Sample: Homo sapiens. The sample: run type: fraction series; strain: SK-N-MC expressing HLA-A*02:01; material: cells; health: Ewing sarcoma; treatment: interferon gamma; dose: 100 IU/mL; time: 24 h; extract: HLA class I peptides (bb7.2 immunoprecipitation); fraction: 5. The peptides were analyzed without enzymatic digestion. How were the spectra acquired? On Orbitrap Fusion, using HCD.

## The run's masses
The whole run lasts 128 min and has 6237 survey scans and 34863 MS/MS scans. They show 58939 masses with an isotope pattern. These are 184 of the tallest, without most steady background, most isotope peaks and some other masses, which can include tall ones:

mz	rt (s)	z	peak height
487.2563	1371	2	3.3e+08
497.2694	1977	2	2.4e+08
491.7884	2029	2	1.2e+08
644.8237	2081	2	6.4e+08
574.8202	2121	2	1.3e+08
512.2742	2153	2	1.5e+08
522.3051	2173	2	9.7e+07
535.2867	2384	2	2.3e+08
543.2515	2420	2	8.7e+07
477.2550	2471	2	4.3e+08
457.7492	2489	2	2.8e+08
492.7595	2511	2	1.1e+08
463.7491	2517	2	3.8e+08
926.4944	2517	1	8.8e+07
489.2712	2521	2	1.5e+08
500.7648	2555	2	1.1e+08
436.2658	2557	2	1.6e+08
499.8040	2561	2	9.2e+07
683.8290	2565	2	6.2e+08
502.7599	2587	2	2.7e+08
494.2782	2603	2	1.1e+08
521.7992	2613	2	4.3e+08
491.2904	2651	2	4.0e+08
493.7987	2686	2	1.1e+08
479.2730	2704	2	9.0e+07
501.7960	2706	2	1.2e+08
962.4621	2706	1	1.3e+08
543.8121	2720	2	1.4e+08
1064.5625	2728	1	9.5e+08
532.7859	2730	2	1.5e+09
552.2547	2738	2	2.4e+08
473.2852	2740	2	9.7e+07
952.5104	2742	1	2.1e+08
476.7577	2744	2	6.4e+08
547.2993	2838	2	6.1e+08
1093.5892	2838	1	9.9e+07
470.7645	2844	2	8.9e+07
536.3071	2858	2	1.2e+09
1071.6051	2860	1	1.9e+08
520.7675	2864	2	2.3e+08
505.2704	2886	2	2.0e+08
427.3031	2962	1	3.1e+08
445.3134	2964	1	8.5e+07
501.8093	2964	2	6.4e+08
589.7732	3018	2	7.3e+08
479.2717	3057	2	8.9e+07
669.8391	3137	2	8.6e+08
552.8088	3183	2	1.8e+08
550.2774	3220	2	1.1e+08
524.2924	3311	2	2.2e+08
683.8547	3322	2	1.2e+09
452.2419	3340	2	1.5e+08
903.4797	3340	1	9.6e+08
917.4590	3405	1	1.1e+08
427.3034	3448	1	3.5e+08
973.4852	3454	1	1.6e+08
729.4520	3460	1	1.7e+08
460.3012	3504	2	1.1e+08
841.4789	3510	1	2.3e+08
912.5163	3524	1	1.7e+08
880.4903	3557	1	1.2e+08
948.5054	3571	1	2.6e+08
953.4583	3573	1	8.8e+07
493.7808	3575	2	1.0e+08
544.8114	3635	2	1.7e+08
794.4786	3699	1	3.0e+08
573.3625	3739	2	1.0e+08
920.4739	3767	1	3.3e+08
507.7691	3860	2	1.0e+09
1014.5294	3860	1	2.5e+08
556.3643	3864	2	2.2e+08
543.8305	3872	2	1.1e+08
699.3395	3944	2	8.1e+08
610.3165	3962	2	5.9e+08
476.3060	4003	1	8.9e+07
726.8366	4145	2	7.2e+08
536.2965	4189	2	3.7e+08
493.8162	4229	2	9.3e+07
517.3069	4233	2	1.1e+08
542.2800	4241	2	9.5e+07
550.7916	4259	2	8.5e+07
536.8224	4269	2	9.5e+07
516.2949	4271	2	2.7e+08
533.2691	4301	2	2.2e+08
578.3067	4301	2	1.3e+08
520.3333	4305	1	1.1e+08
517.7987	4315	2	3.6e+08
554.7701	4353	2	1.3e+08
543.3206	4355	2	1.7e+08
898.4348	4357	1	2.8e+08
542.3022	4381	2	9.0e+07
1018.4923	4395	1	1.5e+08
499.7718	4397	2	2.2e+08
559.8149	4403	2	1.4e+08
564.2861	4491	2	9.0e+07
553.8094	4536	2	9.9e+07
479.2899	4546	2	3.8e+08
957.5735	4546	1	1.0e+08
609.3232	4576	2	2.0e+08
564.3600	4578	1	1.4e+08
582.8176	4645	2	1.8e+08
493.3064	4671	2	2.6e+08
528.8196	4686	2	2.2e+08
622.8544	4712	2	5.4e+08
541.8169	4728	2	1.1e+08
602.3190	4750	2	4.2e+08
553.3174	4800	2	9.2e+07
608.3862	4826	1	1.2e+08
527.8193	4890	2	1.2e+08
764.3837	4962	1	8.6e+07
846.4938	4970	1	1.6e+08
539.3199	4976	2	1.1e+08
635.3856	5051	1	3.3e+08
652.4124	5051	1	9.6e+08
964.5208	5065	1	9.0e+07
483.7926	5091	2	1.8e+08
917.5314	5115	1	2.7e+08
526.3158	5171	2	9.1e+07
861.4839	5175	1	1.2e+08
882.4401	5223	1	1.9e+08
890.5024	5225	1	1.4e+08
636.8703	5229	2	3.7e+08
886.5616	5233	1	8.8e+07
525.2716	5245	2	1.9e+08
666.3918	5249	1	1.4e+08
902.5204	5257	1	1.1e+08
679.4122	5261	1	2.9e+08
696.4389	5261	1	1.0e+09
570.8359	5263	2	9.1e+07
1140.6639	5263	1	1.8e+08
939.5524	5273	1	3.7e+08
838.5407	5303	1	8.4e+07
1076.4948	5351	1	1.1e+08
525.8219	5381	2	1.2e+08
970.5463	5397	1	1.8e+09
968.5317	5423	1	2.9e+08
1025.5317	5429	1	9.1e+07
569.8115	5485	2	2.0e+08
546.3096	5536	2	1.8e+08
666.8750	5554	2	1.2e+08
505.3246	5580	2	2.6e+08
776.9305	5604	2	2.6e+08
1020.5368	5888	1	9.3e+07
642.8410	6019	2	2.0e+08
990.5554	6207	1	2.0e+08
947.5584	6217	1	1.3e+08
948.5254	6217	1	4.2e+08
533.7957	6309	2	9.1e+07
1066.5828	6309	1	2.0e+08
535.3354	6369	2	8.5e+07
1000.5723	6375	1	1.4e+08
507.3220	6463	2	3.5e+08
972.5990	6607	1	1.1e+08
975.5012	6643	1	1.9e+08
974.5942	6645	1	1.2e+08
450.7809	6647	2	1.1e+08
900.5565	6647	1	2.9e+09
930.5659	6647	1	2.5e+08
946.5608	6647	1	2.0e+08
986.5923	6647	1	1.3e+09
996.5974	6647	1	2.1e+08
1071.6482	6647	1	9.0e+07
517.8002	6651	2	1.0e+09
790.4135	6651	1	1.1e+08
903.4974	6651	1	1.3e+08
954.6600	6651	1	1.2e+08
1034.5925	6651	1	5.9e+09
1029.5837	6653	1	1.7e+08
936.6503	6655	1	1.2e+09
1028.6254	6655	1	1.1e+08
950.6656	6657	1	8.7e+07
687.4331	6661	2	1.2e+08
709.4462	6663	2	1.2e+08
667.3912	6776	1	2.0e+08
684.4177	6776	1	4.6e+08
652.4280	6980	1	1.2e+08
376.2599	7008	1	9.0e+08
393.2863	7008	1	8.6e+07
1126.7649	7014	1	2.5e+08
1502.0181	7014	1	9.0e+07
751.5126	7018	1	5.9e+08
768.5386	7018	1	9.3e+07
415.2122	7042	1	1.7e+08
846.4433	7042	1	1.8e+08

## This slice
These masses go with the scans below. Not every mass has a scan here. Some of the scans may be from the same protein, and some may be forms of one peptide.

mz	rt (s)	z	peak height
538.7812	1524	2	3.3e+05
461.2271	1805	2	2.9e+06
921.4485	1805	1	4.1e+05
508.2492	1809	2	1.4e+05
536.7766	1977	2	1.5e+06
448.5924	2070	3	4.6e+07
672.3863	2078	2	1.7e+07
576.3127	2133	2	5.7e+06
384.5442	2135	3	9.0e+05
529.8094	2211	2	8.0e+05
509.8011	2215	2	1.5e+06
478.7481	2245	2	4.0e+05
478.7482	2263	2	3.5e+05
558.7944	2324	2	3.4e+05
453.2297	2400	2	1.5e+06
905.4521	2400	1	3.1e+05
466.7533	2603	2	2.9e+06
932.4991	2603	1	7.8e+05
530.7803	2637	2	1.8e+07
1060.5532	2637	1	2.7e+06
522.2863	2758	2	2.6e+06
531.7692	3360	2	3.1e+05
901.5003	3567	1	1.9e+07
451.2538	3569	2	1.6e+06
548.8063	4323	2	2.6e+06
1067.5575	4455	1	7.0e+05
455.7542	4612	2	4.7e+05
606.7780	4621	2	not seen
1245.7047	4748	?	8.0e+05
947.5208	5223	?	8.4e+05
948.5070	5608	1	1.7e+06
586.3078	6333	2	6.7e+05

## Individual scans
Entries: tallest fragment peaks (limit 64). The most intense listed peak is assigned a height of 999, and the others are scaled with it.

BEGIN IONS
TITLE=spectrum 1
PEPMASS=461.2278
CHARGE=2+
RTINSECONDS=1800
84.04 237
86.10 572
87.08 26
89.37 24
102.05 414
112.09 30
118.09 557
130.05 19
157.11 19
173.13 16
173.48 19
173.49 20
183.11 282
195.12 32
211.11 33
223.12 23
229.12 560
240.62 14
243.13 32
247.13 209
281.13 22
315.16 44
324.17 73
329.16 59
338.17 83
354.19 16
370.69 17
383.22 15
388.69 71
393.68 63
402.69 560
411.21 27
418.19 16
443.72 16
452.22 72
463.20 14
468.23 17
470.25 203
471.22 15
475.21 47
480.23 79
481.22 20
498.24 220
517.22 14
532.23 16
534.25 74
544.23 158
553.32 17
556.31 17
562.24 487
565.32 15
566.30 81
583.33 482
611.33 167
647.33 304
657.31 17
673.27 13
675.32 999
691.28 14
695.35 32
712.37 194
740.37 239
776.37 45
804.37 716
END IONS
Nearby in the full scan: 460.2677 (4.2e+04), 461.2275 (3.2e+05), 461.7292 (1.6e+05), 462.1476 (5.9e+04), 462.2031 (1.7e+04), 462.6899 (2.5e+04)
Fragment assignments:
| m/z | ion |
|---|---|
| 118.09 | y1 +V |
| 247.13 | y2 +E |
| 418.19 | b4 |
| 475.21 | b5 +G |
| 562.24 | b6 +S |
| 675.32 | b7 +I |
| 338.17 | b7^2+ |
| 804.37 | b8 +E |
| 402.69 | b8^2+ |
| 229.12 | y2-H2O |
| 354.19 | b4-CH4SO |
| 411.21 | b5-CH4SO |
| 498.24 | b6-CH4SO |
| 544.23 | b6-H2O |
| 611.33 | b7-CH4SO |
| 657.31 | b7-H2O |
| 329.16 | b7-H2O^2+ |
| 740.37 | b8-CH4SO |
| 393.68 | b8-H2O^2+ |
| 534.25 | a6 |
| 647.33 | a7 |
| 776.37 | a8 |
| 452.22 | precursor-H2O^2+ |
| 243.13 | IE internal |
| 84.04 | imm(E-H2O) |
| 86.10 | imm(L/I) |
| 102.05 | imm(E) |
| 112.09 | imm(R-NH3) |
Match: RM(+15.99)GGGSIEV (confidence 99%)
Protein: Far upstream element-binding protein 3 (FUBP3, Q96I24)

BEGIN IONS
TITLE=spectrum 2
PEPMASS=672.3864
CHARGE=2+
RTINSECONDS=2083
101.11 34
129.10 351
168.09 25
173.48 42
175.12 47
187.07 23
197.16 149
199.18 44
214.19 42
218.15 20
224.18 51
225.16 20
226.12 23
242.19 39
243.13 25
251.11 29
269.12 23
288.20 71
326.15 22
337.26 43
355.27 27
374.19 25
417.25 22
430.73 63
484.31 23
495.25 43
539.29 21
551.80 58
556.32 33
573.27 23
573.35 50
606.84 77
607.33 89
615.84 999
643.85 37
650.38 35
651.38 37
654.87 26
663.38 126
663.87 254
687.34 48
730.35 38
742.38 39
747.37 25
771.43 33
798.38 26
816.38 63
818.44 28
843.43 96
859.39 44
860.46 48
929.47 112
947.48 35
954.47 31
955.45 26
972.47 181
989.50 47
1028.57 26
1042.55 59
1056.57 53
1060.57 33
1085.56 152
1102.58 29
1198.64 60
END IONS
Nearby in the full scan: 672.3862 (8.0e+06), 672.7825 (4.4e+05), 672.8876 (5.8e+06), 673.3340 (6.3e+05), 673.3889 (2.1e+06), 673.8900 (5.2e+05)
Fragment assignments: -
Match: not identified

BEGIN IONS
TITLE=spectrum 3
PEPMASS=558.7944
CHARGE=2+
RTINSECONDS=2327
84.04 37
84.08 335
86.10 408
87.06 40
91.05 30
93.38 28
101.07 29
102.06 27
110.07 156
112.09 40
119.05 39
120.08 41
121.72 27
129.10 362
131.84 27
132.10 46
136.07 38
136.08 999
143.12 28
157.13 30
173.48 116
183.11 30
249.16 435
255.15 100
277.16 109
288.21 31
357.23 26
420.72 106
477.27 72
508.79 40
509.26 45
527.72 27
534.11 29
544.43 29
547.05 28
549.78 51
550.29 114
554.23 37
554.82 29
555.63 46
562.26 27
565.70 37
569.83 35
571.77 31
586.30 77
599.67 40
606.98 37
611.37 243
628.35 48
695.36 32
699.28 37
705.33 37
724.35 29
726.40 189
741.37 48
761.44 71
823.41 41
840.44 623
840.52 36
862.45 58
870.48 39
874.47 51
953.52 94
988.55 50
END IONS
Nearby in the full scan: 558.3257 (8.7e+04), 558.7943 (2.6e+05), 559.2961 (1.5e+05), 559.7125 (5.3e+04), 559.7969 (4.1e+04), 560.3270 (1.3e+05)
Fragment assignments:
| m/z | ion |
|---|---|
| 255.15 | y2 +HV |
| 611.37 | y5 +SLR |
| 726.40 | y6 +D |
| 840.44 | y7 +N |
| 420.72 | y7^2+ |
| 953.52 | y8 +L |
| 477.27 | y8^2+ |
| 277.16 | b2 +YL |
| 862.45 | b7 |
| 823.41 | y7-NH3 |
| 249.16 | a2 |
| 550.29 | precursor-NH3^2+ |
| 357.23 | SLR internal |
| 86.10 | imm(L/I) |
| 87.06 | imm(N) |
| 110.07 | imm(H) |
| 112.09 | imm(R-NH3) |
| 136.08 | imm(Y) |
Match: YLNDSLRHV (confidence 99%)
Protein: Homeobox protein Mohawk (MKX, Q8IYA7)

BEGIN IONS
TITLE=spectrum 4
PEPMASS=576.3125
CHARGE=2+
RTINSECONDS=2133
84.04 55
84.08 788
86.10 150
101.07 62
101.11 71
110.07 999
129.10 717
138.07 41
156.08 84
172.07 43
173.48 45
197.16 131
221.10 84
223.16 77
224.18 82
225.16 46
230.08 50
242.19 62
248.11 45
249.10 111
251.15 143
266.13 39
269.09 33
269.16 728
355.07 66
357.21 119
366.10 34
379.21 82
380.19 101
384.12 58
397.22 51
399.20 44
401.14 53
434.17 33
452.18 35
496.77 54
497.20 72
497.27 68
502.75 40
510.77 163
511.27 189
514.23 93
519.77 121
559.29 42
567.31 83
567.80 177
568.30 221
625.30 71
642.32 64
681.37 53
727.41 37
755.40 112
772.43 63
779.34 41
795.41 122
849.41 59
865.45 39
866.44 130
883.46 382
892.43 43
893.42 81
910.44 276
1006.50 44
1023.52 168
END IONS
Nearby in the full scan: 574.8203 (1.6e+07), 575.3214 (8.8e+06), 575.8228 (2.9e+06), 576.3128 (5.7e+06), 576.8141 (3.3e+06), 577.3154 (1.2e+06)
Fragment assignments:
| m/z | ion |
|---|---|
| 269.16 | y2 +HL |
| 397.22 | y3 +Q |
| 681.37 | y6 +GNL |
| 795.41 | y7 +N |
| 910.44 | y8 +D |
| 1023.52 | y9 +L |
| 242.19 | b2 +KL |
| 357.21 | b3 +D |
| 642.32 | b6 +NGN |
| 755.40 | b7 +L |
| 883.46 | b8 +Q |
| 510.77 | b9^2+ +H |
| 251.15 | y2-H2O |
| 379.21 | y3-H2O |
| 380.19 | y3-NH3 |
| 892.43 | y8-H2O |
| 893.42 | y8-NH3 |
| 1006.50 | y9-NH3 |
| 224.18 | b2-H2O |
| 225.16 | b2-NH3 |
| 625.30 | b6-NH3 |
| 865.45 | b8-H2O |
| 866.44 | b8-NH3 |
| 101.11 | a1 |
| 727.41 | a7 |
| 567.31 | precursor-H2O^2+ |
| 567.80 | precursor-NH3^2+ |
| 172.07 | NG internal |
| 230.08 | DN internal |
| 266.13 | QH internal |
| 399.20 | NGNL internal |
| 401.14 | DNGN internal |
| 84.04 | imm(Q-NH3) |
| 84.08 | imm(K-NH3) |
| 86.10 | imm(L/I) |
| 101.07 | imm(Q) |
| 110.07 | imm(H) |
| 511.27 | b9^2+ isotope |
| 568.30 | precursor-NH3^2+ isotope |
Match: KLDNGNLQHL (confidence 99%)
Protein: Vascular cell adhesion protein 1 (VCAM1, P19320)

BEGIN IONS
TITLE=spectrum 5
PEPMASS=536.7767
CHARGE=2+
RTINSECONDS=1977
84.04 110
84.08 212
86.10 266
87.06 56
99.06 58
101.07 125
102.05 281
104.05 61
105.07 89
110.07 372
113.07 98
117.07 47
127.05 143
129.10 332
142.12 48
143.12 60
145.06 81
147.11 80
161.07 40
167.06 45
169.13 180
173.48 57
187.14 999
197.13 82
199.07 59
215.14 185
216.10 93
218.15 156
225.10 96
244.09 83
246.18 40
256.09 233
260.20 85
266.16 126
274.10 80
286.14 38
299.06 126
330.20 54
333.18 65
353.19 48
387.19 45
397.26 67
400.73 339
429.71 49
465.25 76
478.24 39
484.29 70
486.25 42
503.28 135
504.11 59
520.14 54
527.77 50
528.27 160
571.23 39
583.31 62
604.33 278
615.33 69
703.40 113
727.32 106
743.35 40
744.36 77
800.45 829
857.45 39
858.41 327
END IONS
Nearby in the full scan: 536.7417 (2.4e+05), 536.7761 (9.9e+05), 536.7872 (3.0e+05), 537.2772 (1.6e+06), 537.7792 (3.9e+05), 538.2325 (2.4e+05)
Fragment assignments:
| m/z | ion |
|---|---|
| 260.20 | y2 +KL |
| 397.26 | y3 +H |
| 484.29 | y4 +S |
| 615.33 | y5 +M |
| 744.36 | y6 +E |
| 858.41 | y7 +N |
| 429.71 | y7^2+ |
| 486.25 | y8^2+ +L |
| 215.14 | b2 +TL |
| 197.13 | b2-H2O |
| 187.14 | a2 |
| 527.77 | precursor-H2O^2+ |
| 353.19 | SHK internal |
| 84.04 | imm(E-H2O) |
| 84.08 | imm(K-NH3) |
| 86.10 | imm(L/I) |
| 87.06 | imm(N) |
| 102.05 | imm(E) |
| 104.05 | imm(M) |
| 110.07 | imm(H) |
Match: TLNEMSHKL (confidence 99%)
Protein: Magnesium transporter NIPA2 (NIPA2, Q8N8Q9)

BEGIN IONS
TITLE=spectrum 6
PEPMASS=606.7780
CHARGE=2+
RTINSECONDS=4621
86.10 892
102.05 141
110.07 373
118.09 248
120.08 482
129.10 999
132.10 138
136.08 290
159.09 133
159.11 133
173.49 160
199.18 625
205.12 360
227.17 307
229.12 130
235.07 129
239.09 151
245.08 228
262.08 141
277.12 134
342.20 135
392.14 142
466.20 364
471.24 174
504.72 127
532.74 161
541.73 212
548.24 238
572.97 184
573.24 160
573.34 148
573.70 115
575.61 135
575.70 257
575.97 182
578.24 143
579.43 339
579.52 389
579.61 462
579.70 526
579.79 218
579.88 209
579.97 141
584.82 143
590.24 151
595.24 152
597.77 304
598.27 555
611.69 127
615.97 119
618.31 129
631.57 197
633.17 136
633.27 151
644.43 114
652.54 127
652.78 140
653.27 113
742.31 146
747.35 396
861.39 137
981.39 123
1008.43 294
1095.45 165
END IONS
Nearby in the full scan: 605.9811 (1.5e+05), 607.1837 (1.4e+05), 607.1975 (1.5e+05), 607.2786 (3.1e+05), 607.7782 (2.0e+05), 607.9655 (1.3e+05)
Fragment assignments:
| m/z | ion |
|---|---|
| 118.09 | y1 +V |
| 205.12 | y2 +S |
| 466.20 | y4 +NM(+15.99) |
| 595.24 | y5 +E |
| 742.31 | y6 +F |
| 227.17 | b2 +LL |
| 342.20 | b3 +D |
| 471.24 | b4 +E |
| 618.31 | b5 +F |
| 747.35 | b6 +E |
| 861.39 | b7 +N |
| 1008.43 | b8 +M(+15.99) |
| 1095.45 | b9 +S |
| 199.18 | a2 |
| 597.77 | precursor-H2O^2+ |
| 392.14 | DEF internal |
| 86.10 | imm(L/I) |
| 102.05 | imm(E) |
| 120.08 | imm(F) |
Match: LLDEFENM(+15.99)SV (confidence 99%)
Protein: Serine/threonine-protein kinase PAK 4 (PAK4, O96013)

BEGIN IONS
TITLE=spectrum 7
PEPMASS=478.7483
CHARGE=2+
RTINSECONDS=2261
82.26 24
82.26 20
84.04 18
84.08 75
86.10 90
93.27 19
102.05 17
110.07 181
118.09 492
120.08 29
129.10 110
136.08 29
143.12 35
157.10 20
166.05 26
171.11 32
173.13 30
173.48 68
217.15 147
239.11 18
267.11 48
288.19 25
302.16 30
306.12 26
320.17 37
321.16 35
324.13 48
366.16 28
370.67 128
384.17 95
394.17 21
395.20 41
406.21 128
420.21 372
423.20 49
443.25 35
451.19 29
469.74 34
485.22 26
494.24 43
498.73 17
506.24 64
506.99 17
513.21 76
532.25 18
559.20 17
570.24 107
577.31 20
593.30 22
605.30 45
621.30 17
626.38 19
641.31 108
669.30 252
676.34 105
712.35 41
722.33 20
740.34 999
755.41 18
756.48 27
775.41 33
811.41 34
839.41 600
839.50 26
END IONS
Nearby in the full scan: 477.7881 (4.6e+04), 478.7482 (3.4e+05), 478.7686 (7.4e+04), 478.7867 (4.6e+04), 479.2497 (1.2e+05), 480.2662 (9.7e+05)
Fragment assignments:
| m/z | ion |
|---|---|
| 118.09 | y1 +V |
| 217.15 | y2 +V |
| 288.19 | y3 +A |
| 384.17 | b3 +M(+15.99)VH |
| 513.21 | b4 +E |
| 570.24 | b5 +G |
| 669.30 | b6 +V |
| 740.34 | b7 +A |
| 370.67 | b7^2+ |
| 839.41 | b8 +V |
| 420.21 | b8^2+ |
| 320.17 | b3-CH4SO |
| 366.16 | b3-H2O |
| 506.24 | b5-CH4SO |
| 605.30 | b6-CH4SO |
| 676.34 | b7-CH4SO |
| 722.33 | b7-H2O |
| 775.41 | b8-CH4SO |
| 485.22 | a4 |
| 641.31 | a6 |
| 712.35 | a7 |
| 811.41 | a8 |
| 469.74 | precursor-H2O^2+ |
| 129.10 | GV-CO internal |
| 143.12 | VA-CO internal |
| 157.10 | GV internal |
| 171.11 | VA internal |
| 239.11 | HE-CO internal |
| 267.11 | HE internal |
| 306.12 | HEG-H2O internal |
| 324.13 | HEG internal |
| 423.20 | VHEG internal |
| 84.04 | imm(E-H2O) |
| 102.05 | imm(E) |
| 110.07 | imm(H) |
Match: M(+15.99)VHEGVAVV (confidence 99%)
Protein: Serine/threonine-protein kinase/endoribonuclease IRE1 (ERN1, O75460)

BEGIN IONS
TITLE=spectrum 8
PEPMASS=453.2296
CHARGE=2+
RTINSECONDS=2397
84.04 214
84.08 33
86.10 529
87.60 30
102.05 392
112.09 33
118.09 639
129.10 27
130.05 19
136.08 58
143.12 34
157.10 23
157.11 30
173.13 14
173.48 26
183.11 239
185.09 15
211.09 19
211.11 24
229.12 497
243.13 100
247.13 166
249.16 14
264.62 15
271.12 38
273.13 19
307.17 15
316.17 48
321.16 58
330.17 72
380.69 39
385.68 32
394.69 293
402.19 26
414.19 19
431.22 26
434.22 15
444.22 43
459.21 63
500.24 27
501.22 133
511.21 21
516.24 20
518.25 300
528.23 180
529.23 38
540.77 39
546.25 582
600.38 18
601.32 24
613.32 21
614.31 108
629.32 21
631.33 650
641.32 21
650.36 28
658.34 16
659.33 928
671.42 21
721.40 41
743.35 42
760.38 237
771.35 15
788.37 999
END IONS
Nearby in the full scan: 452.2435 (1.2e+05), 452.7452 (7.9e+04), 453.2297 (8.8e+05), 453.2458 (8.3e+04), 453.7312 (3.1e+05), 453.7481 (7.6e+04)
Against scan 1, the neutral mass is about 16.00 Da lighter. Recurring here: that scan's y1 and y2. Shifted by that mass, divided by the ion's charge: that scan's b4 to 402.19, b5 to 459.21, b6 to 546.25, b7 to 659.33, b7^2+ to 330.17.
Fragment assignments:
| m/z | ion |
|---|---|
| 118.09 | y1 +V |
| 247.13 | y2 +E |
| 402.19 | b4 |
| 459.21 | b5 +G |
| 546.25 | b6 +S |
| 659.33 | b7 +I |
| 330.17 | b7^2+ |
| 788.37 | b8 +E |
| 394.69 | b8^2+ |
| 229.12 | y2-H2O |
| 271.12 | b2-NH3 |
| 528.23 | b6-H2O |
| 264.62 | b6-H2O^2+ |
| 641.32 | b7-H2O |
| 321.16 | b7-H2O^2+ |
| 771.35 | b8-NH3 |
| 385.68 | b8-H2O^2+ |
| 431.22 | a5 |
| 518.25 | a6 |
| 631.33 | a7 |
| 760.38 | a8 |
| 444.22 | precursor-H2O^2+ |
| 84.04 | imm(E-H2O) |
| 86.10 | imm(L/I) |
| 102.05 | imm(E) |
| 112.09 | imm(R-NH3) |
Match: RMGGGSIEV (confidence 99%)
Protein: Far upstream element-binding protein 3 (FUBP3, Q96I24)

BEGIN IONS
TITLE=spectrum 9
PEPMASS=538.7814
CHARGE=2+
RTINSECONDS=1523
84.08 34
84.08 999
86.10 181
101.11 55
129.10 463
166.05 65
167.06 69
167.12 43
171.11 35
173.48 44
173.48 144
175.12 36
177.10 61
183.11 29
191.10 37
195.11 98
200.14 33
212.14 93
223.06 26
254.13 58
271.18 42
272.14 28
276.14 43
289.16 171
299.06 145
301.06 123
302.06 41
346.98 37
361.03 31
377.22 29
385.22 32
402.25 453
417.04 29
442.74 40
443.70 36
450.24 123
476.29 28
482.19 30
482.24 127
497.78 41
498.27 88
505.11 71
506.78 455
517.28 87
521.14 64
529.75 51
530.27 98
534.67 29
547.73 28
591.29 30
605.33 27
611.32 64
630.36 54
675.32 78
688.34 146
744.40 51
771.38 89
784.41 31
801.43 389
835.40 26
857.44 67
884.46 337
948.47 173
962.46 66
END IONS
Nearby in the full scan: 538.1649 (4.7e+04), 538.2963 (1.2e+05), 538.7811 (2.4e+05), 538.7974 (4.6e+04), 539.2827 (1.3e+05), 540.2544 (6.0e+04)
Fragment assignments:
| m/z | ion |
|---|---|
| 402.25 | y3 +NRI |
| 517.28 | y4 +D |
| 630.36 | y5 +L |
| 744.40 | y6 +N |
| 801.43 | y7 +G |
| 948.47 | y8 +M(+15.99) |
| 276.14 | b2 +KM(+15.99) |
| 675.32 | b6 |
| 271.18 | y2-NH3 |
| 385.22 | y3-NH3 |
| 784.41 | y7-NH3 |
| 884.46 | y8-CH4SO |
| 212.14 | b2-CH4SO |
| 272.14 | b5-NH3^2+ |
| 611.32 | b6-CH4SO |
| 101.11 | a1 |
| 506.78 | precursor-CH4SO^2+ |
| 530.27 | precursor-NH3^2+ |
| 84.08 | imm(K-NH3) |
| 86.10 | imm(L/I) |
Match: KM(+15.99)GNLDNRI (confidence 99%)
Protein: ATP-binding cassette sub-family D member 3 (ABCD3, P28288)

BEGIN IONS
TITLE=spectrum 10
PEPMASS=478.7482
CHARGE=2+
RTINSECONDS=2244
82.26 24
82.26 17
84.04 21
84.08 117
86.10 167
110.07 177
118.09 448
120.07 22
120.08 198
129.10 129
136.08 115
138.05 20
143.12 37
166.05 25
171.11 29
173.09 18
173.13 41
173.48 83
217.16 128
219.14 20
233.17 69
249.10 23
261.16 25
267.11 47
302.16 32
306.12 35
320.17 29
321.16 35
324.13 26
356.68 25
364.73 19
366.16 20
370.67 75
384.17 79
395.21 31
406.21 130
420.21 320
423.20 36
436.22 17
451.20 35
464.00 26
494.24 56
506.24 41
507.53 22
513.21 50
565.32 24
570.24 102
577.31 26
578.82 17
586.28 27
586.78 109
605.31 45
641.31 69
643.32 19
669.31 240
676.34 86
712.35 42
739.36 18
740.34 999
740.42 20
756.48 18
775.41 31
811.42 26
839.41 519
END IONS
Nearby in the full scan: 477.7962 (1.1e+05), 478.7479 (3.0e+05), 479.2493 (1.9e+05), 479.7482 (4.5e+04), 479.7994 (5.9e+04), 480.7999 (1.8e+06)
Same precursor as scan 7 and at about the same time. Recurring here: that scan's b5, b6, b7, b7^2+, b8, b8^2+, y1 and y2.
Fragment assignments:
| m/z | ion |
|---|---|
| 118.09 | y1 +V |
| 217.16 | y2 +V |
| 384.17 | b3 +M(+15.99)VH |
| 513.21 | b4 +E |
| 570.24 | b5 +G |
| 669.31 | b6 +V |
| 740.34 | b7 +A |
| 370.67 | b7^2+ |
| 839.41 | b8 +V |
| 420.21 | b8^2+ |
| 320.17 | b3-CH4SO |
| 366.16 | b3-H2O |
| 506.24 | b5-CH4SO |
| 605.31 | b6-CH4SO |
| 676.34 | b7-CH4SO |
| 775.41 | b8-CH4SO |
| 641.31 | a6 |
| 712.35 | a7 |
| 811.42 | a8 |
| 143.12 | VA-CO internal |
| 171.11 | VA internal |
| 249.10 | HE-H2O internal |
| 267.11 | HE internal |
| 306.12 | HEG-H2O internal |
| 324.13 | HEG internal |
| 423.20 | VHEG internal |
| 84.04 | imm(E-H2O) |
| 110.07 | imm(H) |
Match: M(+15.99)VHEGVAVV (confidence 99%)
Protein: Serine/threonine-protein kinase/endoribonuclease IRE1 (ERN1, O75460)

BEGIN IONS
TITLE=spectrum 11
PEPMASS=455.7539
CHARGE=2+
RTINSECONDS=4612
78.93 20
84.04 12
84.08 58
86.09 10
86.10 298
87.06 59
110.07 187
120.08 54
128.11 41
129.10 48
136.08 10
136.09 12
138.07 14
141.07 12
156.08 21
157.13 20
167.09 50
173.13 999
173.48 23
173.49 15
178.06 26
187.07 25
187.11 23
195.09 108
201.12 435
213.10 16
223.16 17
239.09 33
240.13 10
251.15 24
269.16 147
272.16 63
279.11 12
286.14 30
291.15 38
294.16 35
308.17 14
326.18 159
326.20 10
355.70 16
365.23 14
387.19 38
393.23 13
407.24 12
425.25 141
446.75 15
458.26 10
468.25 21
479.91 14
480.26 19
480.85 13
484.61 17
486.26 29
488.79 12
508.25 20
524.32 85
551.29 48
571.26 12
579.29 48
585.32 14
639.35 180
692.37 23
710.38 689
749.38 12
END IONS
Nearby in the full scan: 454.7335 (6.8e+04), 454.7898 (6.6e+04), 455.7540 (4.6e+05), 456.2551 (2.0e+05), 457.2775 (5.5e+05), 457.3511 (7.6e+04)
Fragment assignments:
| m/z | ion |
|---|---|
| 269.16 | y2 +HL |
| 326.18 | y3 +G |
| 425.25 | y4 +V |
| 524.32 | y5 +V |
| 639.35 | y6 +D |
| 710.38 | y7 +A |
| 355.70 | y7^2+ |
| 201.12 | b2 +SL |
| 272.16 | b3 +A |
| 387.19 | b4 +D |
| 486.26 | b5 +V |
| 585.32 | b6 +V |
| 251.15 | y2-H2O |
| 308.17 | y3-H2O |
| 407.24 | y4-H2O |
| 692.37 | y7-H2O |
| 468.25 | b5-H2O |
| 173.13 | a2 |
| 458.26 | a5 |
| 446.75 | precursor-H2O^2+ |
| 167.09 | GH-CO internal |
| 187.07 | AD internal |
| 195.09 | GH internal |
| 286.14 | ADV internal |
| 294.16 | VGH internal |
| 393.23 | VVGH internal |
| 86.10 | imm(L/I) |
| 110.07 | imm(H) |
Match: SLADVVGHL (confidence 99%)
Protein: Regulating synaptic membrane exocytosis protein 1 (RIMS1, Q86UR5)

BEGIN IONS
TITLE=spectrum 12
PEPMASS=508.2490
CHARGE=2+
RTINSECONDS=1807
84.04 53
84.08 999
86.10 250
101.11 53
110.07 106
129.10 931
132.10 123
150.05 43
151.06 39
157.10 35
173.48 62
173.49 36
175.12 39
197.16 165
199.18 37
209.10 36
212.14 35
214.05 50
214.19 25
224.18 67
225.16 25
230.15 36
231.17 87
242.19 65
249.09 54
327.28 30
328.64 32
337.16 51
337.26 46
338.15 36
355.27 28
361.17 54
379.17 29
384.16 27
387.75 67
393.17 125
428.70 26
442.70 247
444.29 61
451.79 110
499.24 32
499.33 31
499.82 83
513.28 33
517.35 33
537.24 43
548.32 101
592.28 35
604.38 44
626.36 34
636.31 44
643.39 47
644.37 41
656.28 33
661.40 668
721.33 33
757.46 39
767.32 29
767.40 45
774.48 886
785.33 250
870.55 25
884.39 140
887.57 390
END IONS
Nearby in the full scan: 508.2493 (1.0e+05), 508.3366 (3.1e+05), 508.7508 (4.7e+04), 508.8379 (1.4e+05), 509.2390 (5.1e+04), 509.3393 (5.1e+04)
Fragment assignments:
| m/z | ion |
|---|---|
| 132.10 | y1 +L |
| 231.17 | y2 +V |
| 767.40 | y7 |
| 249.09 | b2 +TM(+15.99) |
| 656.28 | b6 |
| 328.64 | b6^2+ |
| 785.33 | b7 +E |
| 393.17 | b7^2+ |
| 884.39 | b8 +V |
| 442.70 | b8^2+ |
| 592.28 | b6-CH4SO |
| 721.33 | b7-CH4SO |
| 767.32 | b7-H2O |
| 384.16 | b7-H2O^2+ |
| 499.24 | precursor-H2O^2+ |
| 337.16 | AQH internal |
| 338.15 | HAE internal |
| 84.04 | imm(E-H2O) |
| 86.10 | imm(L/I) |
| 110.07 | imm(H) |
Match: TM(+15.99)AQHAEVL (confidence 95%)
Protein: Histone-arginine methyltransferase CARM1 (CARM1, Q86X55)

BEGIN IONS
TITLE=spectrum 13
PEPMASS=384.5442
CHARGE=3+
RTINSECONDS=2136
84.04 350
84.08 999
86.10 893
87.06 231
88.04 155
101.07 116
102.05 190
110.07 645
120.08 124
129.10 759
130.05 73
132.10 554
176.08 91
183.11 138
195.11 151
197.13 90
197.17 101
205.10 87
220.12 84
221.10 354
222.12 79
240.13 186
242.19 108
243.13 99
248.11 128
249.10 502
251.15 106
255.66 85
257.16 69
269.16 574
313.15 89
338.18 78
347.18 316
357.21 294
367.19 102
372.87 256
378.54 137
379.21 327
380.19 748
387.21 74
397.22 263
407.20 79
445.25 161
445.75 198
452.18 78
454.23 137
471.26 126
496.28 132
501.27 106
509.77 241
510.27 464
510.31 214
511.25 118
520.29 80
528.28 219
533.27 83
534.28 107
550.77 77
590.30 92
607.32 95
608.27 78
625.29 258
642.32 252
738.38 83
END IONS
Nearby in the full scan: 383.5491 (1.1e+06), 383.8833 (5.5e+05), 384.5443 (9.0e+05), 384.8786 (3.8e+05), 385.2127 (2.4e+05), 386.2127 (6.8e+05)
The same neutral mass as scan 4, at another charge and at about the same time. Shared peaks include that scan's b2, b3, b6, y2 and y3.
Fragment assignments:
| m/z | ion |
|---|---|
| 132.10 | y1 +L |
| 269.16 | y2 +H |
| 397.22 | y3 +Q |
| 510.31 | y4 +L |
| 255.66 | y4^2+ |
| 242.19 | b2 +KL |
| 357.21 | b3 +D |
| 471.26 | b4 +N |
| 528.28 | b5 +G |
| 642.32 | b6 +N |
| 251.15 | y2-H2O |
| 379.21 | y3-H2O |
| 380.19 | y3-NH3 |
| 607.32 | y5-NH3 |
| 454.23 | b4-NH3 |
| 511.25 | b5-NH3 |
| 625.29 | b6-NH3 |
| 313.15 | b6-NH3^2+ |
| 738.38 | b7-NH3 |
| 378.54 | precursor-H2O^3+ |
| 84.04 | imm(Q-NH3) |
| 84.08 | imm(K-NH3) |
| 86.10 | imm(L/I) |
| 87.06 | imm(N) |
| 88.04 | imm(D) |
| 101.07 | imm(Q) |
| 110.07 | imm(H) |
Match: KLDNGNLQHL (confidence 99%)
Protein: Vascular cell adhesion protein 1 (VCAM1, P19320)

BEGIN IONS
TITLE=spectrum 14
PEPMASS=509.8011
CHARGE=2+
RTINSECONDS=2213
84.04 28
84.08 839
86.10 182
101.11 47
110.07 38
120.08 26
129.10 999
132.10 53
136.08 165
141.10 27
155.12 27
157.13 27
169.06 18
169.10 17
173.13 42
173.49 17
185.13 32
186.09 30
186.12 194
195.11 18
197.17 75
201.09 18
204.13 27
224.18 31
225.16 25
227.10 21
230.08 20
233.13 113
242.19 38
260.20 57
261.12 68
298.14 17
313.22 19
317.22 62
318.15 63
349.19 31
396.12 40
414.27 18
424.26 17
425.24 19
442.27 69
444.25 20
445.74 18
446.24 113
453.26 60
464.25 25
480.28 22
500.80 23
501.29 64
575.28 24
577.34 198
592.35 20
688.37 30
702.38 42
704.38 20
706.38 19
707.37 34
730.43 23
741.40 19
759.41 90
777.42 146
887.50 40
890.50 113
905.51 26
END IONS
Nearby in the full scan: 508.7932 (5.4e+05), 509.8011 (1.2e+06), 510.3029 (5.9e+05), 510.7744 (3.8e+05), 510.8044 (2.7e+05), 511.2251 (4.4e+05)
Fragment assignments:
| m/z | ion |
|---|---|
| 132.10 | y1 +I |
| 260.20 | y2 +K |
| 317.22 | y3 +G |
| 480.28 | y4 +Y |
| 577.34 | y5 +P |
| 706.38 | y6 +E |
| 777.42 | y7 +A |
| 890.50 | y8 +L |
| 242.19 | b2 +KL |
| 313.22 | b3 +A |
| 442.27 | b4 +E |
| 702.38 | b6 +PY |
| 759.41 | b7 +G |
| 887.50 | b8 +K |
| 444.25 | b8^2+ |
| 688.37 | y6-H2O |
| 224.18 | b2-H2O |
| 225.16 | b2-NH3 |
| 424.26 | b4-H2O |
| 425.24 | b4-NH3 |
| 741.40 | b7-H2O |
| 101.11 | a1 |
| 414.27 | a4 |
| 500.80 | precursor-H2O^2+ |
| 501.29 | precursor-NH3^2+ |
| 298.14 | AEP internal |
| 318.15 | PYG internal |
| 349.19 | YGK internal |
| 446.24 | PYGK internal |
| 84.04 | imm(E-H2O) |
| 84.08 | imm(K-NH3) |
| 86.10 | imm(L/I) |
| 136.08 | imm(Y) |
Match: KLAEPYGKI (confidence 99%)
Protein: Matrin-3 (MATR3, P43243)

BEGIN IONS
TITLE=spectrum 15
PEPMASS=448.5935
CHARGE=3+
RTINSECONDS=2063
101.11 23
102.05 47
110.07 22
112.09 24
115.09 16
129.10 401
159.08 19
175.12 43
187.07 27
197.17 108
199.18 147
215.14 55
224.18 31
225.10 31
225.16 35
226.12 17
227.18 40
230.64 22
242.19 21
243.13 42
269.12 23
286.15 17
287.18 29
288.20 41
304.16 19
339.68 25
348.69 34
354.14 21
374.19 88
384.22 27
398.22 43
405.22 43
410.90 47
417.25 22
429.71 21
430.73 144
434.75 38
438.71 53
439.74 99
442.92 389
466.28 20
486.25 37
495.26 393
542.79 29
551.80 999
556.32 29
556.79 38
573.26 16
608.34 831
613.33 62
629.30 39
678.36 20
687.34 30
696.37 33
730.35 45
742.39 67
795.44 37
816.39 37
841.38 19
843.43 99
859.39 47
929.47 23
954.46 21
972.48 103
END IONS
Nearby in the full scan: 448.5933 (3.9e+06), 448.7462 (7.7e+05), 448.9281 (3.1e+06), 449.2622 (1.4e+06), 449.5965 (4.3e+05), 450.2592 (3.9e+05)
Fragment assignments:
| m/z | ion |
|---|---|
| 288.20 | y2 +RL |
| 417.25 | y3 +E |
| 287.18 | y4^2+ +R |
| 430.73 | y7^2+ +TGE |
| 495.26 | y8^2+ +E |
| 551.80 | y9^2+ +I |
| 608.34 | y10^2+ +L |
| 242.19 | b2 +KL |
| 556.32 | y4-NH3 |
| 742.39 | y6-NH3 |
| 843.43 | y7-NH3 |
| 972.48 | y8-NH3 |
| 486.25 | y8-H2O^2+ |
| 542.79 | y9-H2O^2+ |
| 224.18 | b2-H2O |
| 225.16 | b2-NH3 |
| 101.11 | a1 |
| 442.92 | precursor-NH3^3+ |
| 159.08 | TG internal |
| 187.07 | GE internal |
| 199.18 | LI-CO internal |
| 215.14 | IE-CO internal |
| 227.18 | LI internal |
| 243.13 | IE internal |
| 286.15 | ER internal |
| 102.05 | imm(E) |
| 112.09 | imm(R-NH3) |
Match: KLIETGERERL (confidence 99%)
Protein: Transcription and mRNA export factor ENY2 (ENY2, Q9NPA8)

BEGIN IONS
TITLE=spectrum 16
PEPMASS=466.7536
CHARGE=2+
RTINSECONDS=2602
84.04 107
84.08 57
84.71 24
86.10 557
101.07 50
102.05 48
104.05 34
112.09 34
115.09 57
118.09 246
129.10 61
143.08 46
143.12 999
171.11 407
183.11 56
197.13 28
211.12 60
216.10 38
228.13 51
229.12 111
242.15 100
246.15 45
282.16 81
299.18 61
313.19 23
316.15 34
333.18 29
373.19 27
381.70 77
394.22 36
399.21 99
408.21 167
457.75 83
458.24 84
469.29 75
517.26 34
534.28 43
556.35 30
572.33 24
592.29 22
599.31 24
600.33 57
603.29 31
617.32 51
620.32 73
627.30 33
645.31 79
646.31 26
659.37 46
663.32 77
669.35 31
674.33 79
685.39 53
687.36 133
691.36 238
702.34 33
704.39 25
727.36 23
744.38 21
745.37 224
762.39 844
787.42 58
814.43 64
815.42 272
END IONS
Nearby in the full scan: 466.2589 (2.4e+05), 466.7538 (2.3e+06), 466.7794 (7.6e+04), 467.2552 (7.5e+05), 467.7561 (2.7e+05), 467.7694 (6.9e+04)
Fragment assignments:
| m/z | ion |
|---|---|
| 118.09 | y1 +V |
| 246.15 | y2 +Q |
| 333.18 | y3 +S |
| 620.32 | y5 +RM |
| 691.36 | y6 +A |
| 762.39 | y7 +A |
| 381.70 | y7^2+ |
| 171.11 | b2 +GL |
| 242.15 | b3 +A |
| 313.19 | b4 +A |
| 469.29 | b5 +R |
| 600.33 | b6 +M |
| 687.36 | b7 +S |
| 815.42 | b8 +Q |
| 408.21 | b8^2+ |
| 228.13 | y2-H2O |
| 229.12 | y2-NH3 |
| 316.15 | y3-NH3 |
| 603.29 | y5-NH3 |
| 674.33 | y6-NH3 |
| 744.38 | y7-H2O |
| 745.37 | y7-NH3 |
| 373.19 | y7-NH3^2+ |
| 669.35 | b7-H2O |
| 399.21 | b8-H2O^2+ |
| 143.12 | a2 |
| 572.33 | a6 |
| 659.37 | a7 |
| 787.42 | a8 |
| 457.75 | precursor-H2O^2+ |
| 458.24 | precursor-NH3^2+ |
| 115.09 | AA-CO internal |
| 143.08 | AA internal |
| 216.10 | SQ internal |
| 299.18 | AAR internal |
| 84.04 | imm(Q-NH3) |
| 86.10 | imm(L/I) |
| 101.07 | imm(Q) |
| 104.05 | imm(M) |
| 112.09 | imm(R-NH3) |
Match: GLAARMSQV (confidence 99%)
Protein: Serine/arginine repetitive matrix protein 2 (SRRM2, Q9UQ35)

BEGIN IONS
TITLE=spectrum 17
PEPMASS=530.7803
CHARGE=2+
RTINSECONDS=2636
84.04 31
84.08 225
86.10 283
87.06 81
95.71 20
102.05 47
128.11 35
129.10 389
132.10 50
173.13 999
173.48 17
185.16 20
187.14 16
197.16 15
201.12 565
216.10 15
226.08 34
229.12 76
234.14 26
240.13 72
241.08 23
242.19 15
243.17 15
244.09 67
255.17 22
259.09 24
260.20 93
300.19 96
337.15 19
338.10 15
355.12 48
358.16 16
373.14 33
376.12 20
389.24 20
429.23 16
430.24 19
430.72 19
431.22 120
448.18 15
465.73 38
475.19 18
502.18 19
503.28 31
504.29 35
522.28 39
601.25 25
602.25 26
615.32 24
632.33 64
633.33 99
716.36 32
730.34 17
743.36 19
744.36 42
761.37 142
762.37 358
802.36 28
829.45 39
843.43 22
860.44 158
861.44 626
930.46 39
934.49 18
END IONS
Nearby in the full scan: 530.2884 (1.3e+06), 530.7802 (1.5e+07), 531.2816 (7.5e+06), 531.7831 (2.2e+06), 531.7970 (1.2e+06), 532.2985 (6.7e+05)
Fragment assignments:
| m/z | ion |
|---|---|
| 132.10 | y1 +L |
| 260.20 | y2 +K |
| 389.24 | y3 +E |
| 503.28 | y4 +N |
| 632.33 | y5 +E |
| 761.37 | y6 +E |
| 860.44 | y7 +V |
| 430.72 | y7^2+ |
| 201.12 | b2 +SL |
| 300.19 | b3 +V |
| 429.23 | b4 +E |
| 242.19 | y2-H2O |
| 243.17 | y2-NH3 |
| 743.36 | y6-H2O |
| 173.13 | a2 |
| 216.10 | EN-CO internal |
| 226.08 | EN-H2O internal |
| 229.12 | VE internal |
| 241.08 | EE-H2O internal |
| 244.09 | EN internal |
| 259.09 | EE internal |
| 355.12 | EEN-H2O internal |
| 358.16 | VEE internal |
| 373.14 | EEN internal |
| 502.18 | EENE internal |
| 84.04 | imm(E-H2O) |
| 84.08 | imm(K-NH3) |
| 86.10 | imm(L/I) |
| 87.06 | imm(N) |
| 102.05 | imm(E) |
Match: SLVEENEKL (confidence 99%)
Protein: Chromosome-associated kinesin KIF4A (KIF4A, O95239) (or a close relative)

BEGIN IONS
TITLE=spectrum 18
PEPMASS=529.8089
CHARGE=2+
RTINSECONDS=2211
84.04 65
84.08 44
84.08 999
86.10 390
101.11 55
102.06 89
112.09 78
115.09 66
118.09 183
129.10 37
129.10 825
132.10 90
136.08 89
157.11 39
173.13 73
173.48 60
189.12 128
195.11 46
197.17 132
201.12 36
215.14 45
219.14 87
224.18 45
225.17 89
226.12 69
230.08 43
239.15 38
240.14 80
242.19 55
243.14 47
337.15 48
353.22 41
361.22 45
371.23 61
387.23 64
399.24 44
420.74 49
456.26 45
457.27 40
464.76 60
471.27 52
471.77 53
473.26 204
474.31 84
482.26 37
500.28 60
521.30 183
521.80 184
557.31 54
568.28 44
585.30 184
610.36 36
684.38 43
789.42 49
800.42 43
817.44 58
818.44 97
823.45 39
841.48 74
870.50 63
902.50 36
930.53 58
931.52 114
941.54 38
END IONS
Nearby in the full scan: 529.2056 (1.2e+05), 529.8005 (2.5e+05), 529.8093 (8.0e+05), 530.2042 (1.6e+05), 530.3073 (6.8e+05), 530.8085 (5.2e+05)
Fragment assignments:
| m/z | ion |
|---|---|
| 118.09 | y1 +V |
| 189.12 | y2 +A |
| 817.44 | y7 |
| 930.53 | y8 +I |
| 242.19 | b2 +KI |
| 371.23 | b3 +E |
| 870.50 | b7 |
| 941.54 | b8 +A |
| 471.27 | b8^2+ |
| 224.18 | b2-H2O |
| 353.22 | b3-H2O |
| 610.36 | b5-H2O |
| 101.11 | a1 |
| 521.30 | precursor-NH3^2+ |
| 500.28 | IEKE internal |
| 84.04 | imm(E-H2O) |
| 84.08 | imm(K-NH3) |
| 86.10 | imm(L/I) |
| 102.06 | imm(E) |
| 471.77 | b8^2+ isotope |
| 521.80 | precursor-NH3^2+ isotope |
Match: KIEKELEAV (confidence 99%)
Protein: 14-3-3 protein gamma (YWHAG, P61981)

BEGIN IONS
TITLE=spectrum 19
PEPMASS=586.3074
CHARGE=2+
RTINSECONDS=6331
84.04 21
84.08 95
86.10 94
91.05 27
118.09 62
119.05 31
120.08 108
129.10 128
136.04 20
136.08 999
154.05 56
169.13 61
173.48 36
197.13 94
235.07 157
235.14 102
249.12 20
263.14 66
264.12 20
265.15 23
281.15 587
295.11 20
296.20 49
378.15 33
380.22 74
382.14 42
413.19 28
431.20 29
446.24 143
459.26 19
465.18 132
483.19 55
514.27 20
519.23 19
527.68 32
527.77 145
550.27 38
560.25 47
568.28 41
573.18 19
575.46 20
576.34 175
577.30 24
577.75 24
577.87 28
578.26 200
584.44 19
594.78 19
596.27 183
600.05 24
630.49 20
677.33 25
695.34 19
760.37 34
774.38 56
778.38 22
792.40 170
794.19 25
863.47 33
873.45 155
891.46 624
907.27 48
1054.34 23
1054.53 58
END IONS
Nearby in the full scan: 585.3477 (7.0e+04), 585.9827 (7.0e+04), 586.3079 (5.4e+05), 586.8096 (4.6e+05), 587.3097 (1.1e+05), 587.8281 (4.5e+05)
Fragment assignments:
| m/z | ion |
|---|---|
| 118.09 | y1 +V |
| 281.15 | y2 +Y |
| 380.22 | y3 +V |
| 576.34 | y5 +PV |
| 235.07 | b2 +SM(+15.99) |
| 382.14 | b3 +F |
| 483.19 | b4 +T |
| 596.27 | b5 +L |
| 792.40 | b7 +PV |
| 891.46 | b8 +V |
| 1054.53 | b9 +Y |
| 263.14 | y2-H2O |
| 465.18 | b4-H2O |
| 578.26 | b5-H2O |
| 774.38 | b7-H2O |
| 873.45 | b8-H2O |
| 568.28 | a5 |
| 863.47 | a8 |
| 577.30 | precursor-H2O^2+ |
| 169.13 | PV-CO internal |
| 197.13 | PV internal |
| 249.12 | FT internal |
| 295.11 | M(+15.99)F internal |
| 296.20 | PVV internal |
| 459.26 | FTLP internal |
| 86.10 | imm(L/I) |
| 120.08 | imm(F) |
| 136.08 | imm(Y) |
Match: SM(+15.99)FTLPVVYV (confidence 99%)
Protein: Reticulon-1 (RTN1, Q16799)

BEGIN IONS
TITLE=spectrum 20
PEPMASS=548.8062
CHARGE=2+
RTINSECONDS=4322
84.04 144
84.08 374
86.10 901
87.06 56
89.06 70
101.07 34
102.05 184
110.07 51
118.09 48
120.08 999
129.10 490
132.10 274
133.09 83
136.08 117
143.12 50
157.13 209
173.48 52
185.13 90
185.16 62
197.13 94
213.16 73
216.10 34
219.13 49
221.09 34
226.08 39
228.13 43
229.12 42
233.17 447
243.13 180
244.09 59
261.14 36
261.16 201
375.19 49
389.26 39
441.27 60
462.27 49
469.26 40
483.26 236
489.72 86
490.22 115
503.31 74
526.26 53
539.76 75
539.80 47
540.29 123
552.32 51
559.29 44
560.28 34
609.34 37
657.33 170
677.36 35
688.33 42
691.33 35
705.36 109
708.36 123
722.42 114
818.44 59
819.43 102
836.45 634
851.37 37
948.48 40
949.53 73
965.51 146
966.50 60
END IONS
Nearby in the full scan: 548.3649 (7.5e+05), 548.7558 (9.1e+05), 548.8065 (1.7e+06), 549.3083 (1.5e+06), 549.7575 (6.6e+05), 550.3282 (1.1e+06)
Fragment assignments:
| m/z | ion |
|---|---|
| 132.10 | y1 +L |
| 261.14 | y2 +E |
| 375.19 | y3 +N |
| 708.36 | y6 +YGL |
| 949.53 | y8 +LK |
| 261.16 | b2 +FL |
| 389.26 | b3 +K |
| 552.32 | b4 +Y |
| 609.34 | b5 +G |
| 722.42 | b6 +L |
| 965.51 | b8 +NE |
| 483.26 | b8^2+ |
| 243.13 | y2-H2O |
| 691.33 | y6-NH3 |
| 948.48 | b8-NH3 |
| 233.17 | a2 |
| 539.80 | precursor-H2O^2+ |
| 540.29 | precursor-NH3^2+ |
| 216.10 | NE-CO internal |
| 221.09 | YG internal |
| 226.08 | NE-H2O internal |
| 228.13 | LN internal |
| 244.09 | NE internal |
| 462.27 | LKYG internal |
| 84.04 | imm(E-H2O) |
| 84.08 | imm(K-NH3) |
| 86.10 | imm(L/I) |
| 87.06 | imm(N) |
| 102.05 | imm(E) |
| 120.08 | imm(F) |
| 136.08 | imm(Y) |
Match: FLKYGLNEL (confidence 99%)
Protein: ATP-binding cassette sub-family D member 3 (ABCD3, P28288)

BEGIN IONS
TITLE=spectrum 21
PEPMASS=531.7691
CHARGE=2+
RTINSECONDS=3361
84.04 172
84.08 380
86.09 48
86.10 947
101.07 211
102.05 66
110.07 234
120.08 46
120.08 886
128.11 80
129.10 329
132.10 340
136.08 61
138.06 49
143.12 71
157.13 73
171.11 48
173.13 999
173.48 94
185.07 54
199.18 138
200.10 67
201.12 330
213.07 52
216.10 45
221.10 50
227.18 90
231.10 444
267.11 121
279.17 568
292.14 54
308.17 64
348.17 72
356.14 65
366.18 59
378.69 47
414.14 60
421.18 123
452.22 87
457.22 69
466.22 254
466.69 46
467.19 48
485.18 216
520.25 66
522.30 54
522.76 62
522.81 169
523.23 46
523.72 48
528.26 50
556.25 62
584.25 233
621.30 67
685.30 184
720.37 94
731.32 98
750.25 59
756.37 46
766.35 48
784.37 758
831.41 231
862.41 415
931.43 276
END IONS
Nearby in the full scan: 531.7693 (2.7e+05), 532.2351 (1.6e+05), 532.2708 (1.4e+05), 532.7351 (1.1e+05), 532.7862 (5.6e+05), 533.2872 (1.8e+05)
Fragment assignments:
| m/z | ion |
|---|---|
| 132.10 | y1 +L |
| 279.17 | y2 +F |
| 862.41 | y7 |
| 201.12 | b2 +TV |
| 556.25 | b5 +AM(+15.99)H |
| 685.30 | b6 +E |
| 784.37 | b7 +V |
| 931.43 | b8 +F |
| 466.22 | b8^2+ |
| 621.30 | b6-CH4SO |
| 720.37 | b7-CH4SO |
| 766.35 | b7-H2O |
| 457.22 | b8-H2O^2+ |
| 173.13 | a2 |
| 528.26 | a5 |
| 756.37 | a7 |
| 522.76 | precursor-H2O^2+ |
| 143.12 | VA-CO internal |
| 171.11 | VA internal |
| 267.11 | HE internal |
| 348.17 | HEV-H2O internal |
| 356.14 | AM(+15.99)H internal |
| 366.18 | HEV internal |
| 414.14 | M(+15.99)HE internal |
| 485.18 | AM(+15.99)HE internal |
| 84.04 | imm(E-H2O) |
| 86.10 | imm(L/I) |
| 102.05 | imm(E) |
| 110.07 | imm(H) |
| 120.08 | imm(F) |
Match: TVAM(+15.99)HEVFL (confidence 99%)
Protein: Sorting nexin-6 (SNX6, Q9UNH7) (or a close relative)

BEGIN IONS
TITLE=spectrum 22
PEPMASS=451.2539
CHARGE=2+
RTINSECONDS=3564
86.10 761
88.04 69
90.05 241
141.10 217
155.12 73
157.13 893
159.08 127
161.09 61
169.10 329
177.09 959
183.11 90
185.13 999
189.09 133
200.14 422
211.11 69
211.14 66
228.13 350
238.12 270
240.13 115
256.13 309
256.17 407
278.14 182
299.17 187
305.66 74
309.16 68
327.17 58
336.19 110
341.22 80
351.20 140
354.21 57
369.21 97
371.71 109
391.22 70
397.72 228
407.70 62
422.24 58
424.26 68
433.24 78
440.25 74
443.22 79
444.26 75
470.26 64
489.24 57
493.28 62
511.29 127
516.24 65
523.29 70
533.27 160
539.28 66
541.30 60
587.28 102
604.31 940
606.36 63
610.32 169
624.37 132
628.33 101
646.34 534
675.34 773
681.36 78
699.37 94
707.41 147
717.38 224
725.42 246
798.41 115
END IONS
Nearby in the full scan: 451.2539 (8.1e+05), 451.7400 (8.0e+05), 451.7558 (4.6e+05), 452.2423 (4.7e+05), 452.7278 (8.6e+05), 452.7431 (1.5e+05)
Fragment assignments:
| m/z | ion |
|---|---|
| 90.05 | y1 +A |
| 177.09 | y2 +S |
| 278.14 | y3 +T |
| 391.22 | y4 +L |
| 646.34 | y7 +PAS |
| 717.38 | y8 +A |
| 185.13 | b2 +AL |
| 256.17 | b3 +A |
| 424.26 | b5 +PA |
| 511.29 | b6 +S |
| 624.37 | b7 +L |
| 725.42 | b8 +T |
| 159.08 | y2-H2O |
| 628.33 | y7-H2O |
| 699.37 | y8-H2O |
| 493.28 | b6-H2O |
| 606.36 | b7-H2O |
| 707.41 | b8-H2O |
| 157.13 | a2 |
| 141.10 | AP-CO internal |
| 161.09 | TS-CO internal |
| 169.10 | AP internal |
| 189.09 | TS internal |
| 238.12 | PAS-H2O internal |
| 240.13 | APA internal |
| 256.13 | PAS internal |
| 327.17 | APAS internal |
| 369.21 | PASL internal |
| 470.26 | PASLT internal |
| 86.10 | imm(L/I) |
Match: ALAPASLTSA (confidence 99%)
Protein: Serine/arginine repetitive matrix protein 2 (SRRM2, Q9UQ35)

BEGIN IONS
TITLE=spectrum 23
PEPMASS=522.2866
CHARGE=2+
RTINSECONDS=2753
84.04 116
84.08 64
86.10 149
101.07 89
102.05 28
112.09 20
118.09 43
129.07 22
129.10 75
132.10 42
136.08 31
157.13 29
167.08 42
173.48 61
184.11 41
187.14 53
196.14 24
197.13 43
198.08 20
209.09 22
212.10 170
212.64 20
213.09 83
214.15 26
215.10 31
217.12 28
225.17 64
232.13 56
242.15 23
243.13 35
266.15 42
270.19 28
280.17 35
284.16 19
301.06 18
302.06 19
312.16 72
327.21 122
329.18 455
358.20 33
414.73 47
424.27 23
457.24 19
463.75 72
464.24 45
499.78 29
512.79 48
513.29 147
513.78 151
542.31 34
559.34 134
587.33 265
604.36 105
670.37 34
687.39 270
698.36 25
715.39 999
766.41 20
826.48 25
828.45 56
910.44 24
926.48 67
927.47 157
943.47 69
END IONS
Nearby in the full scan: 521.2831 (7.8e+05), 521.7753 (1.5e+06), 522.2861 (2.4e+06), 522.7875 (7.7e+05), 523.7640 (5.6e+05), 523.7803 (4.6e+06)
Fragment assignments:
| m/z | ion |
|---|---|
| 118.09 | y1 +V |
| 232.13 | y2 +N |
| 329.18 | y3 +P |
| 457.24 | y4 +Q |
| 270.19 | b2 +RI |
| 327.21 | b3 +G |
| 424.27 | b4 +P |
| 212.64 | b4^2+ |
| 587.33 | b5 +Y |
| 715.39 | b6 +Q |
| 358.20 | b6^2+ |
| 926.48 | b8 +PN |
| 463.75 | b8^2+ |
| 215.10 | y2-NH3 |
| 312.16 | y3-NH3 |
| 698.36 | b6-NH3 |
| 559.34 | a5 |
| 687.39 | a6 |
| 513.78 | precursor-NH3^2+ |
| 184.11 | PN-CO internal |
| 212.10 | PN internal |
| 84.04 | imm(Q-NH3) |
| 86.10 | imm(L/I) |
| 101.07 | imm(Q) |
| 112.09 | imm(R-NH3) |
| 136.08 | imm(Y) |
Match: RIGPYQPNV (confidence 99%)
Protein: Matrin-3 (MATR3, P43243)

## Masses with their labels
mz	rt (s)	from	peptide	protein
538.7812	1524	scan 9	KM(+15.99)GNLDNRI	ABCD3
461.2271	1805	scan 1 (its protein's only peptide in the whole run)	RM(+15.99)GGGSIEV	FUBP3 (rests on one peptide)
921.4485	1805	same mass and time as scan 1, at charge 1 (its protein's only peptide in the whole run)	RM(+15.99)GGGSIEV	FUBP3 (rests on one peptide)
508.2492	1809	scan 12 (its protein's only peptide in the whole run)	TM(+15.99)AQHAEVL	CARM1 (rests on one peptide)
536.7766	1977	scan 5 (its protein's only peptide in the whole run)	TLNEMSHKL	NIPA2 (rests on one peptide)
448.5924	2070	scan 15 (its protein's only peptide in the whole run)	KLIETGERERL	ENY2 (rests on one peptide)
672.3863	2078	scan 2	not assigned	-
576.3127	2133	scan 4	KLDNGNLQHL	VCAM1
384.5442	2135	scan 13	KLDNGNLQHL	VCAM1
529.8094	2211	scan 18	KIEKELEAV	YWHAG
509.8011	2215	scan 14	KLAEPYGKI	MATR3
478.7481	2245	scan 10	M(+15.99)VHEGVAVV	ERN1
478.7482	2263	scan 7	M(+15.99)VHEGVAVV	ERN1
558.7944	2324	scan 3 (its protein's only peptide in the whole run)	YLNDSLRHV	MKX (rests on one peptide)
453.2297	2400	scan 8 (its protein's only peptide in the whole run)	RMGGGSIEV	FUBP3 (rests on one peptide)
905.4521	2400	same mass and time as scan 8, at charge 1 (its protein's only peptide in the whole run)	RMGGGSIEV	FUBP3 (rests on one peptide)
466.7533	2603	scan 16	GLAARMSQV	SRRM2
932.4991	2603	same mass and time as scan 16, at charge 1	GLAARMSQV	SRRM2
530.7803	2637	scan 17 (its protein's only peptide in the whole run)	SLVEENEKL	KIF4A (or a close relative) (rests on one peptide)
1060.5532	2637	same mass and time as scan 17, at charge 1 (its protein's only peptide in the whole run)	SLVEENEKL	KIF4A (or a close relative) (rests on one peptide)
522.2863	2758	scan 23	RIGPYQPNV	MATR3
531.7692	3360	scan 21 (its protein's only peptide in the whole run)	TVAM(+15.99)HEVFL	SNX6 (or a close relative) (rests on one peptide)
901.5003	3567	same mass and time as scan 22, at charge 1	ALAPASLTSA	SRRM2
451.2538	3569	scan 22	ALAPASLTSA	SRRM2
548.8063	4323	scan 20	FLKYGLNEL	ABCD3
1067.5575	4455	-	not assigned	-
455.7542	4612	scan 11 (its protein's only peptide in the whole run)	SLADVVGHL	RIMS1 (rests on one peptide)
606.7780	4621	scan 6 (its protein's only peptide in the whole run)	LLDEFENM(+15.99)SV	PAK4 (rests on one peptide)
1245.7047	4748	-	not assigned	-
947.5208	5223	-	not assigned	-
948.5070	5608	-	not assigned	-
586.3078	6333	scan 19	SM(+15.99)FTLPVVYV	RTN1

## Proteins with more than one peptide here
- Scans 9 and 20: 2 peptides of ATP-binding cassette sub-family D member 3 (ABCD3, P28288). These scans cover residues 142-150 and 174-182 of its 659 residues.
- Scans 14 and 23: 2 peptides of Matrin-3 (MATR3, P43243). These scans cover residues 515-523 and 780-788 of its 847 residues.
- Scans 16 and 22: 2 peptides of Serine/arginine repetitive matrix protein 2 (SRRM2, Q9UQ35). These scans cover residues 2203-2211 and 2360-2369 of its 2752 residues.